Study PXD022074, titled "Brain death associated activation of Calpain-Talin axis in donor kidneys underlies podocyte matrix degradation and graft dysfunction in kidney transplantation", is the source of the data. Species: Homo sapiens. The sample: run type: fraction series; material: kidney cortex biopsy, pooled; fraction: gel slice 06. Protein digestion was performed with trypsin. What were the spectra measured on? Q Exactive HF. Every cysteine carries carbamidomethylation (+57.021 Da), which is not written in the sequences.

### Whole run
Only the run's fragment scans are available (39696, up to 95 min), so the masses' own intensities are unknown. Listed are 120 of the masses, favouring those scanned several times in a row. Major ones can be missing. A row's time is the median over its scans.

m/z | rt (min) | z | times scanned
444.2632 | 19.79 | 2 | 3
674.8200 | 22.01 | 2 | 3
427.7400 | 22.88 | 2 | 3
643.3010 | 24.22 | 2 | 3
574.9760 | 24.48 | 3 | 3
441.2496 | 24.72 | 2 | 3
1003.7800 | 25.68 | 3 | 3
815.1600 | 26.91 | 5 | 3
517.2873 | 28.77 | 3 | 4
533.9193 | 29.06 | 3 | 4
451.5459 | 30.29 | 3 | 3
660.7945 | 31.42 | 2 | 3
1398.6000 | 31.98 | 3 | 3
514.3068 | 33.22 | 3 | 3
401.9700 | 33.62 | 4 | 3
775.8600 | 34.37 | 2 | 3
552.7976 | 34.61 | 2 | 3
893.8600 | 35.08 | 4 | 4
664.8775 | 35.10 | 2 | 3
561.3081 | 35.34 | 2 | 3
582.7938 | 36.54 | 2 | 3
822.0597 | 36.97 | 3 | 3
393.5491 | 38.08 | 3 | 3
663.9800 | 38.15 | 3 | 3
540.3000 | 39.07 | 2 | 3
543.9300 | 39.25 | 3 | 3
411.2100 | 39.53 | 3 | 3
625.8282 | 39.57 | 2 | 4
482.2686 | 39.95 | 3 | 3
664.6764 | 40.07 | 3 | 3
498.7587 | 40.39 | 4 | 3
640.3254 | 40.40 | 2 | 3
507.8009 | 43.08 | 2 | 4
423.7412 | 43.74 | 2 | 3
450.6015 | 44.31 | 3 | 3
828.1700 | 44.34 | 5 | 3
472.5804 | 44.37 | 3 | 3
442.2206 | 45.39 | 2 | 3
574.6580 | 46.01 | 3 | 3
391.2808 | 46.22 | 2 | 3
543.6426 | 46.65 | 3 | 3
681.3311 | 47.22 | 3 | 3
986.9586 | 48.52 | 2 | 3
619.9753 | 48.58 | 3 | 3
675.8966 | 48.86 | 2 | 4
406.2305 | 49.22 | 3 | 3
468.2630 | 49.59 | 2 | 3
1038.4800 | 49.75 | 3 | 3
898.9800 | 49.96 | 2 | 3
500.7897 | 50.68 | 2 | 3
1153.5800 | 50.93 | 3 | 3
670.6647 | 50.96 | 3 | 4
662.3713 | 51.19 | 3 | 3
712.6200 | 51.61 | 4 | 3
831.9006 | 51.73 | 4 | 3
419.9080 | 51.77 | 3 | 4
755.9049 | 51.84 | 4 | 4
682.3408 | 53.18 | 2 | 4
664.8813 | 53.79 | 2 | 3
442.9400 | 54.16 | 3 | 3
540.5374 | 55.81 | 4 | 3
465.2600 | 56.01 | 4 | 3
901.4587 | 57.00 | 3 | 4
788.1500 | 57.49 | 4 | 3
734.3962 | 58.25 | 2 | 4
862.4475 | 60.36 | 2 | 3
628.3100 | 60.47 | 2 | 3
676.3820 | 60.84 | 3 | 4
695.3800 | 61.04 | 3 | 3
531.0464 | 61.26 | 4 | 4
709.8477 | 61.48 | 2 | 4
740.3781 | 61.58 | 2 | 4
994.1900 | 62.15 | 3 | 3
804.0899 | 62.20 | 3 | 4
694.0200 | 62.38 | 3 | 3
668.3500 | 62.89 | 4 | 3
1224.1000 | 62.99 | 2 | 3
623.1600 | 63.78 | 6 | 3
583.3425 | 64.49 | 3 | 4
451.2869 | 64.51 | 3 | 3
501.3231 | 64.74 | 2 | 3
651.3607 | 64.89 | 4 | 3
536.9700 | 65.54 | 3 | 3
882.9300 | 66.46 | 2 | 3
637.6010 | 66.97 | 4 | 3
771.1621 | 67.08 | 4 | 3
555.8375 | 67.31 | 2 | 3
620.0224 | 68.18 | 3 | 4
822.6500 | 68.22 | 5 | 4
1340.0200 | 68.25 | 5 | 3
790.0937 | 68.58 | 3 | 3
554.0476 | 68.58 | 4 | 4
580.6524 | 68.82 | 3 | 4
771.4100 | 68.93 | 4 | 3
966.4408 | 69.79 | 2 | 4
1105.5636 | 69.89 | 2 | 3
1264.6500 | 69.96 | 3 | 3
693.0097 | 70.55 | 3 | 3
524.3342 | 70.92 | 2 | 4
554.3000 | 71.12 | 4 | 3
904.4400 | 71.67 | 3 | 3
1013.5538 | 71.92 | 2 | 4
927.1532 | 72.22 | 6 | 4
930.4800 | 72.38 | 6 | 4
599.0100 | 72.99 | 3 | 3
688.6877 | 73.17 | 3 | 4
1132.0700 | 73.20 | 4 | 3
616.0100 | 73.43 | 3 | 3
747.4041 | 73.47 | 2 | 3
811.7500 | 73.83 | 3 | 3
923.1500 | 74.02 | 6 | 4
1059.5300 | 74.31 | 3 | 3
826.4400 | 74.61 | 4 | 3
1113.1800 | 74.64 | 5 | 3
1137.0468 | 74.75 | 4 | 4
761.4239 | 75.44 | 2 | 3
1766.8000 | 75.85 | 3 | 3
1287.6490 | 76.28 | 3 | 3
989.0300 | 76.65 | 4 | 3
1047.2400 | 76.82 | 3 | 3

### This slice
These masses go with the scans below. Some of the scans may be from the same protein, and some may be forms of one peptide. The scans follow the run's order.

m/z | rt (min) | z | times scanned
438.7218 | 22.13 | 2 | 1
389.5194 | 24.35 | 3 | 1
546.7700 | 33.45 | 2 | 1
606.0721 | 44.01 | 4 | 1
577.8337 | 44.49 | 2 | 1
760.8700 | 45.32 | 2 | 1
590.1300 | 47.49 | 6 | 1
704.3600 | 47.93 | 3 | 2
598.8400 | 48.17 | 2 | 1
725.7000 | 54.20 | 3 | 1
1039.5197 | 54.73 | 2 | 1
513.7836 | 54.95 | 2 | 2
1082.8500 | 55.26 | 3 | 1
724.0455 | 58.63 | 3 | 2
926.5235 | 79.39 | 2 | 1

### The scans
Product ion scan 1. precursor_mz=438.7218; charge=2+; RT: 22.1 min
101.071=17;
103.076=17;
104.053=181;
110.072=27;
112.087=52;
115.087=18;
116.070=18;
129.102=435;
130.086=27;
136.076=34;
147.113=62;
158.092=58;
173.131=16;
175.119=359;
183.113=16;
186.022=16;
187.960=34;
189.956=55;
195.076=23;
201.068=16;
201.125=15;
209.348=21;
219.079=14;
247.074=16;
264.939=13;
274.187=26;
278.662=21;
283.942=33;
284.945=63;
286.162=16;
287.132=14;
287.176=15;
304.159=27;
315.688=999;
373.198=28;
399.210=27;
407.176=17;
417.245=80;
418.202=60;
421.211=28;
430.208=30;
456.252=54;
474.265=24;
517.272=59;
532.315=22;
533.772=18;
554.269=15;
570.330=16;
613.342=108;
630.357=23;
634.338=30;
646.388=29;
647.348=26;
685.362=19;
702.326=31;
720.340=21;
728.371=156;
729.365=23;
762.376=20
Assignments:
ion	m/z
imm. M	104.05
imm. R-NH3	112.09
y1-NH3	158.09
y1	175.12
a2	219.08
b2	247.07
y4-NH3 2+	278.66
y2-NH3	287.13
y4 2+	287.18
y2	304.16
y5 2+	315.69
y6 2+	373.20
y3	417.25
parent-NH3 2+	430.21
internal GRLE	456.25
y5-NH3	613.34
y5	630.36
b6	702.33
y6-NH3	728.37
Best hit: MDGRLER
Certainty: high, 99%
Other possibilities: none found
Source protein: von Willebrand factor A domain-containing protein 8 (VWA8, A3KMH1)

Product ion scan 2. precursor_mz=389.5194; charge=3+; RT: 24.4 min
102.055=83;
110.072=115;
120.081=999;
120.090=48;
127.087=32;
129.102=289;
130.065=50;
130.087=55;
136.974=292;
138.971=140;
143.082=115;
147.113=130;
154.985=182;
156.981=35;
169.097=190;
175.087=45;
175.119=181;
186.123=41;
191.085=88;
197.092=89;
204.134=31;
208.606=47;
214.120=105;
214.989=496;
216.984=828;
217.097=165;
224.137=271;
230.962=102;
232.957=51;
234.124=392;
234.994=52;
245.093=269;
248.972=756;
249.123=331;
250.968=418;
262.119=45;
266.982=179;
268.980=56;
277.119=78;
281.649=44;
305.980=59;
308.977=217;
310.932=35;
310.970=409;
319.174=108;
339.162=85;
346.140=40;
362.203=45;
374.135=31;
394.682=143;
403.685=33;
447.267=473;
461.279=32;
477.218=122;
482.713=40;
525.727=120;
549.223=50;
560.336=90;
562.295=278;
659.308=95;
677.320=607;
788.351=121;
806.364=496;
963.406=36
Assignments:
ion	m/z
imm. E	102.06
imm. F	120.08
y1-H2O	129.10
y1-NH3	130.09
y1	147.11
a2	186.12
b2-NH3	197.09
y2	204.13
b2	214.12
y4 2+	224.14
y5 2+	281.65
y6 2+	339.16
y7-H2O 2+	394.68
y7 2+	403.69
y4	447.27
y8 2+	477.22
y9-NH3 2+	525.73
y5	562.30
y6-H2O	659.31
y6	677.32
y7-H2O	788.35
y7	806.36
b8	963.41
Best hit: VNFEDDSRGK
Certainty: high, 99%
Other possibilities: none found
Source protein: Protein transport protein Sec31A (SEC31A, O94979)

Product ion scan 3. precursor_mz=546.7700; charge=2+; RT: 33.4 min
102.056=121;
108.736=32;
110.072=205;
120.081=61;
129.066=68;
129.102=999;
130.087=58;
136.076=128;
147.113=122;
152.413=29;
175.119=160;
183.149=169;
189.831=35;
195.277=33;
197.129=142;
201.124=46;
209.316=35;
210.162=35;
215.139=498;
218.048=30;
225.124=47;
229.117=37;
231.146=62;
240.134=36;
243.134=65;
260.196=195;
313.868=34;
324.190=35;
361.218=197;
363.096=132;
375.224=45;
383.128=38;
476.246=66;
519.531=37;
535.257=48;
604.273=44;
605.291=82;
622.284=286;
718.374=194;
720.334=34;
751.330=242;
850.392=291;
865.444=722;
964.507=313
Assignments:
ion	m/z
a1	102.06
y1-H2O	129.10
y1-NH3	130.09
y1	147.11
a2	215.14
b2-H2O	225.12
b2	243.13
y2	260.20
b3-H2O	324.19
internal SCD	363.10
y3	375.22
y4	535.26
y5-H2O	604.27
y5	622.28
y6	751.33
y7	850.39
Best hit: EIVESCDLK
Certainty: fairly high, 90%
Other possibilities: none found
Source protein: Protein transport protein Sec31A (SEC31A, O94979)

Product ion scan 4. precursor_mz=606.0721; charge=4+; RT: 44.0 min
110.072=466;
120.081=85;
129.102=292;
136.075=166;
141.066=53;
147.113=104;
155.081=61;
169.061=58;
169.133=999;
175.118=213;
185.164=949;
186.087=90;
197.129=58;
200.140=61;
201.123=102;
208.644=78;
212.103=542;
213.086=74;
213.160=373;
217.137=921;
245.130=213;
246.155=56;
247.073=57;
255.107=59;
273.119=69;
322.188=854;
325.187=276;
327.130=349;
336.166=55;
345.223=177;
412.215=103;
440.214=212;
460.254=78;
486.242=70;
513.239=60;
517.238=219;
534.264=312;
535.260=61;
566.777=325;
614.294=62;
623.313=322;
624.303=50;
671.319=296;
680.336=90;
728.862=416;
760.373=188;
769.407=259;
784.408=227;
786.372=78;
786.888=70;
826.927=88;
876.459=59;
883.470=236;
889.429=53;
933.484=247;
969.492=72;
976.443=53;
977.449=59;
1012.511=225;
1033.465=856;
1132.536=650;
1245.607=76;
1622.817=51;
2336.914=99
Assignments:
ion	m/z
imm. H	110.07
imm. F	120.08
y1	175.12
a2	185.16
b2	213.16
internal ANS-H2O	255.11
internal ANS	273.12
y2	322.19
y5 2+	336.17
y4-NH3	517.24
y4	534.26
y5	671.32
b8	769.41
y6	784.41
y14 2+	826.93
y15 2+	876.46
y7	883.47
y16 2+	933.48
y18 2+	1012.51
Best hit: IVANSANVN[Deamidated]GRENVVVIHPDFR
Certainty: medium, 65%
Other possibilities: IVANSANVNGREN[Deamidated]VVVIHPDFR [very low, 25%]
Source protein: von Willebrand factor A domain-containing protein 8 (VWA8, A3KMH1)

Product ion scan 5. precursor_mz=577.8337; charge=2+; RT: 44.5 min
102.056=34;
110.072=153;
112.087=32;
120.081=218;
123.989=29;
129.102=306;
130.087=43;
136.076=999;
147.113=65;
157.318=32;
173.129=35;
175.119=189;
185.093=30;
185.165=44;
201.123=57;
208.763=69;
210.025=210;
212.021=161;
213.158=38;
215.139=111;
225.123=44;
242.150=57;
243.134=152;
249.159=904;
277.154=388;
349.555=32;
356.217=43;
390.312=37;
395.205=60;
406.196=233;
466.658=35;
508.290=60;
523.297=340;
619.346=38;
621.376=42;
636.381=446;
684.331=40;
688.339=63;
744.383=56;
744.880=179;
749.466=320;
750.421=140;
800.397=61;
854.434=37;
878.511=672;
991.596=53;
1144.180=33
Assignments:
ion	m/z
imm. E	102.06
imm. R-NH3	112.09
y1-H2O	129.10
y1-NH3	130.09
imm. Y	136.08
y1	147.11
internal LE-CO	215.14
internal LE-H2O	225.12
internal LE	243.13
a2	249.16
b2	277.15
internal LEL	356.22
b3	406.20
y4	523.30
y5	636.38
y6	749.47
y7	878.51
y8	991.60
Best hit: YLELLGYRK
Certainty: high, 99%
Other possibilities: none found
Source protein: Protein transport protein Sec31A (SEC31A, O94979)

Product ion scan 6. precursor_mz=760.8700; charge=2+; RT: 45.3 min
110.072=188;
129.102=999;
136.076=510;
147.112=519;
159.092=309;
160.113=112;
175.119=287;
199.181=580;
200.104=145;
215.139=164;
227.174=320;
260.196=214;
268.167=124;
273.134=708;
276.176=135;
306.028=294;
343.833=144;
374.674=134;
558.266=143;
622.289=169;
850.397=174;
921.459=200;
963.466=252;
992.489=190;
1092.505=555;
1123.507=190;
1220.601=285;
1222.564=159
Compared with scan 3, this peptide measures about 428.20 Da heavier. The peaks in common include that scan's y1, y2, y5 and y7. Shifted by that mass: scan 3's y4 to 963.47 (y8 here).
Assignments:
ion	m/z
y1-H2O	129.10
y1	147.11
imm. W	159.09
y2	260.20
a2	273.13
b4	558.27
y5	622.29
y7	850.40
y8	963.47
y9	1092.51
y10	1220.60
Best hit: NWKEIVESCDLK
Certainty: fairly high, 90%
Other possibilities: none found
Source protein: Protein transport protein Sec31A (SEC31A, O94979)

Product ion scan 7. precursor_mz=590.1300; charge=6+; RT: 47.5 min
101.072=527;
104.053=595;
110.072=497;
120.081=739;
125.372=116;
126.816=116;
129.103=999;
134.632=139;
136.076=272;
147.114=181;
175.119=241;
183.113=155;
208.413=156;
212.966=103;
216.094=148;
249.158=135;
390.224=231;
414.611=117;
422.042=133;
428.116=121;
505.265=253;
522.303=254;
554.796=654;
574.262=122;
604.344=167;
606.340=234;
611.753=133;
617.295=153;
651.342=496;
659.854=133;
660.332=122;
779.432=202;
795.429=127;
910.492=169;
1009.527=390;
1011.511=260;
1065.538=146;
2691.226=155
Assignments:
ion	m/z
imm. Q	101.07
imm. M	104.05
imm. H	110.07
imm. F	120.08
y1	175.12
y6 2+	390.22
y8 2+	505.27
y4	522.30
y9 2+	554.80
y10 2+	604.34
y5	651.34
y11-NH3 2+	659.85
y6	779.43
y8	1009.53
Best hit: MPSHQGAEQQQQQHHVFISQVVTEKEFLSR via the M+2 peak
Certainty: low, 50%
Other possibilities: none found
Source protein: Protein transport protein Sec31A (SEC31A, O94979), if the peptide is right

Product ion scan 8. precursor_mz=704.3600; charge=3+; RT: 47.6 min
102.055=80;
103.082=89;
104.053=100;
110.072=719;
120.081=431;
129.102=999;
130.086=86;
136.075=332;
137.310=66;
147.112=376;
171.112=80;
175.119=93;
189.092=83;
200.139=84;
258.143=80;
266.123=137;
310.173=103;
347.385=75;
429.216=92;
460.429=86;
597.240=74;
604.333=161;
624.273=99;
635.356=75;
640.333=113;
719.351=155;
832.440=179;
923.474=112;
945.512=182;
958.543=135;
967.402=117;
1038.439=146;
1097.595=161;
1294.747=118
Assignments:
ion	m/z
imm. E	102.06
imm. H	110.07
y1-H2O	129.10
y1-NH3	130.09
y1	147.11
internal GL	171.11
internal AK	200.14
y2-H2O	258.14
b2	266.12
y6	604.33
b6	624.27
y7	719.35
y8	832.44
y18 2+	923.47
y9	945.51
b9	967.40
b10	1038.44
Best hit: HQATGELDDAKIIDGLTGEK
Certainty: fairly high, 90%
Other possibilities: none found
Source protein: von Willebrand factor A domain-containing protein 8 (VWA8, A3KMH1)

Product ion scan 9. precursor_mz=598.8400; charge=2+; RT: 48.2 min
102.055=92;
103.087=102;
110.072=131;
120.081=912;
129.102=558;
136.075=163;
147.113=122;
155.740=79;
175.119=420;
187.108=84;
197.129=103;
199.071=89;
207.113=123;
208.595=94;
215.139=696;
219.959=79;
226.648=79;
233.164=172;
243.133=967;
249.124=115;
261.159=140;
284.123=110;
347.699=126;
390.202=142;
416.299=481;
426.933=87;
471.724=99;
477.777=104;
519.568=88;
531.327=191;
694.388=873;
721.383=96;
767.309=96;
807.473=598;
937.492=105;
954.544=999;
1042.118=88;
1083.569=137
Assignments:
ion	m/z
imm. E	102.06
imm. F	120.08
imm. Y	136.08
y1	175.12
a2	215.14
internal FL-CO	233.16
b2	243.13
internal FL	261.16
y5 2+	347.70
b3	390.20
y3	416.30
y7 2+	477.78
y4	531.33
y5	694.39
y6	807.47
y7	954.54
Best hit: LEFLYDKLR
Certainty: high, 99%
Other possibilities: none found
Source protein: Protein transport protein Sec31A (SEC31A, O94979)

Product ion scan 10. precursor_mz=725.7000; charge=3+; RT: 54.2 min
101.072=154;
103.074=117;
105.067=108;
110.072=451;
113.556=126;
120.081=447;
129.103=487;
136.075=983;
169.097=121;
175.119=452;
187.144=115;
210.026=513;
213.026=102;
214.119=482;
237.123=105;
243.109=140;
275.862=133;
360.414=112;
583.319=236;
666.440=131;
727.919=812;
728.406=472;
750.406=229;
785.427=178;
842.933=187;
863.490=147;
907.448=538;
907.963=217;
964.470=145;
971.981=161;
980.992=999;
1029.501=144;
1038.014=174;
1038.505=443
Assignments:
ion	m/z
imm. F	120.08
imm. Y	136.08
y1	175.12
b2	214.12
y12 2+	727.92
y6	750.41
y13 2+	785.43
y14 2+	842.93
y7	863.49
y15 2+	907.45
y16-H2O 2+	971.98
y16 2+	980.99
y17-NH3 2+	1029.50
y17 2+	1038.01
Best hit: VNFEDDSRGKYLELLGYR via the M+1 peak
Certainty: high, 98%
Other possibilities: none found
Source protein: Protein transport protein Sec31A (SEC31A, O94979)

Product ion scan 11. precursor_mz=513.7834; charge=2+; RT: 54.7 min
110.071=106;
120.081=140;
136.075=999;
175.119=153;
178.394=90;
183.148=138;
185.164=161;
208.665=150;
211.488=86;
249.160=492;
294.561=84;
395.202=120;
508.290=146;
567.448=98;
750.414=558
Compared with scan 5, this peptide measures about 128.10 Da lighter. Shifted by that mass: scan 5's y4 to 395.20 (y3 here), y5 to 508.29 (y4 here), y7 to 750.41 (y6 here).
Assignments:
ion	m/z
imm. Y	136.08
y1	175.12
a2	249.16
y3	395.20
y4	508.29
y6	750.41
Best hit: YLELLGYR
Certainty: high, 98%
Other possibilities: none found
Source protein: Protein transport protein Sec31A (SEC31A, O94979)

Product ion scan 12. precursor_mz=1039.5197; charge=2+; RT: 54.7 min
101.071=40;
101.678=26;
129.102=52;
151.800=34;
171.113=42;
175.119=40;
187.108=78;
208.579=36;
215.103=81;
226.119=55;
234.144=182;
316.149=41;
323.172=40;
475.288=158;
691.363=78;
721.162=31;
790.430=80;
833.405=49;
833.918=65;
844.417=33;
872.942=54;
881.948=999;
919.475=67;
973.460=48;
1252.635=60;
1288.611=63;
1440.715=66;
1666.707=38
Assignments:
ion	m/z
imm. Q	101.07
y1-H2O	129.10
a2	187.11
b2	215.10
internal PQ	226.12
y2	234.14
b3	316.15
internal PPQ	323.17
y4	475.29
y6	691.36
y7	790.43
y16-H2O 2+	872.94
y16 2+	881.95
y8	919.48
y11	1252.64
b12	1288.61
y13	1440.72
Best hit: DVTPPQTSGYIEVTDLQSK
Certainty: high, 99%
Other possibilities: none found
Source protein: von Willebrand factor A domain-containing protein 8 (VWA8, A3KMH1)

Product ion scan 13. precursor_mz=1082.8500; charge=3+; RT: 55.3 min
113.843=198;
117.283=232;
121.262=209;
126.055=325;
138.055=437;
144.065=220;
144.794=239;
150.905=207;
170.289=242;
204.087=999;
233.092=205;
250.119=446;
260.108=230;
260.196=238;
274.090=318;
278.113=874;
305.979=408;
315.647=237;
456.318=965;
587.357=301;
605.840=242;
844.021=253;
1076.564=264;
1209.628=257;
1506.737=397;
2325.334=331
Assignments:
ion	m/z
a2	250.12
y2	260.20
b2	278.11
y4	456.32
y5	587.36
y11	1209.63
Best hit: NYSEGLTM[Oxidation]HTHIVSTSNFSETSAFMPVLK via the M+2 peak
Certainty: low, 50%
Other possibilities: NYSEGLTM[Oxidation]HTHIVSTSN[Deamidated]FSETSAFMPVLK via the M+1 peak [very low, 10%]
Source protein: Protein transport protein Sec31A (SEC31A, O94979), if the peptide is right

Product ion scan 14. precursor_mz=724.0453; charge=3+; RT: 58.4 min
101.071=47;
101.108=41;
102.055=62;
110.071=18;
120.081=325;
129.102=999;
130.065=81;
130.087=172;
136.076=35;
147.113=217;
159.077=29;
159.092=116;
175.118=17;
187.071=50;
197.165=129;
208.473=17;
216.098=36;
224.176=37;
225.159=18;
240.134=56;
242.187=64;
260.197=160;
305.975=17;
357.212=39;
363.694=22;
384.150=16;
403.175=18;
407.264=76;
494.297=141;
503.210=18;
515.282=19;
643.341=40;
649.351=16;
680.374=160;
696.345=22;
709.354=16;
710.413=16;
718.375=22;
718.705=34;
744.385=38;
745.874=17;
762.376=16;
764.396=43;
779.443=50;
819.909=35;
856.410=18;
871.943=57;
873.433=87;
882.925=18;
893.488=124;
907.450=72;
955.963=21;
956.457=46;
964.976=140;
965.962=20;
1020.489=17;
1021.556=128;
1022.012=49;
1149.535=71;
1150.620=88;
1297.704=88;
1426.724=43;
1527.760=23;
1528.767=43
Assignments:
ion	m/z
imm. Q	101.07
a1	101.11
imm. E	102.06
imm. F	120.08
y1-H2O	129.10
y1-NH3	130.09
y1	147.11
internal AS	159.08
imm. W	159.09
internal DA	187.07
internal SQ	216.10
b2-H2O	224.18
b2-NH3	225.16
b2	242.19
y2	260.20
b3	357.21
b7-H2O 2+	363.69
y3	407.26
y4	494.30
b5	515.28
b6	643.34
y10 2+	649.35
y5	680.37
b12 2+	696.35
parent-NH3 3+	718.38
parent-NH3 3+ M+1	718.71
b7	744.39
b13 2+	745.87
y12 2+	764.40
y6	779.44
y13-NH3 2+	819.91
b8-NH3	856.41
y14 2+	871.94
b8	873.43
y7	893.49
y15 2+	907.45
b16 2+	955.96
y16-NH3 2+	956.46
y16 2+	964.98
b9	1020.49
b10	1149.54
y9	1150.62
y10	1297.70
y11	1426.72
y12	1527.76
Best hit: KIDASQTEFEKNVWSFLK
Certainty: high, 99%
Other possibilities: none found
Source protein: Protein transport protein Sec31A (SEC31A, O94979)

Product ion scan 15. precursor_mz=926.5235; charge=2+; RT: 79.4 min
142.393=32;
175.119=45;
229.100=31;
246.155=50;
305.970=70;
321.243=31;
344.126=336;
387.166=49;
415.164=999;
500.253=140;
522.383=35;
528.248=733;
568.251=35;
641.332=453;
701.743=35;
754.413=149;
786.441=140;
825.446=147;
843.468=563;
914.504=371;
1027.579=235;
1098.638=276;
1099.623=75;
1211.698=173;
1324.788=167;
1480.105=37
Assignments:
ion	m/z
y1	175.12
b2	229.10
y2	246.16
b3	344.13
a4	387.17
b4	415.16
a5	500.25
b5	528.25
b6	641.33
b7	754.41
y7	786.44
b8	825.45
y8	843.47
y9	914.50
y10	1027.58
y11	1098.64
y12	1211.70
y13	1324.79
Best hit: [Delta:H(2)C(2)]-MADAIILAIAGGQELLAR
Certainty: fairly high, 90%
Other possibilities: none found
Source protein: Protein transport protein Sec31A (SEC31A, O94979)

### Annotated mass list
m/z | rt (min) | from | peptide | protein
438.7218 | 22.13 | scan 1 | MDGRLER | VWA8
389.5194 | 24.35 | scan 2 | VNFEDDSRGK | SEC31A
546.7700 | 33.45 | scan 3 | EIVESCDLK | SEC31A
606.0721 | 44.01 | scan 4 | IVANSANVN[Deamidated]GRENVVVIHPDFR (site uncertain) | VWA8
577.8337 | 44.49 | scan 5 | YLELLGYRK | SEC31A
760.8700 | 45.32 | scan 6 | NWKEIVESCDLK | SEC31A
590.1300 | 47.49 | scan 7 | MPSHQGAEQQQQQHHVFISQVVTEKEFLSR via the M+2 peak (only a guess) | SEC31A, if the peptide is right
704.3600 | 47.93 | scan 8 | HQATGELDDAKIIDGLTGEK | VWA8
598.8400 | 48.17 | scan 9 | LEFLYDKLR | SEC31A
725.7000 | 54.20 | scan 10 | VNFEDDSRGKYLELLGYR via the M+1 peak | SEC31A
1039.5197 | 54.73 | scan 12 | DVTPPQTSGYIEVTDLQSK | VWA8
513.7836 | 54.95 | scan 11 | YLELLGYR | SEC31A
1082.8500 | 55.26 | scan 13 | NYSEGLTM[Oxidation]HTHIVSTSNFSETSAFMPVLK via the M+2 peak (uncertain) | SEC31A, if the peptide is right
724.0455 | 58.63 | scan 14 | KIDASQTEFEKNVWSFLK | SEC31A
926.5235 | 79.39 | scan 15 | [Delta:H(2)C(2)]-MADAIILAIAGGQELLAR | SEC31A

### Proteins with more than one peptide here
- Scans 1, 4, 8 and 12: 4 peptides of von Willebrand factor A domain-containing protein 8 (VWA8, A3KMH1). These scans cover residues 877-898, 1443-1461, 1673-1692 and 1731-1737 of its 1905 residues.
- Scans 2, 3, 5, 6, 9, 10, 11, 14 and 15: 9 peptides of Protein transport protein Sec31A (SEC31A, O94979). These scans cover residues 461-497, 595-612, 636-647 and 1150-1158 of its 1220 residues. Scans 7 and 13 may belong here too.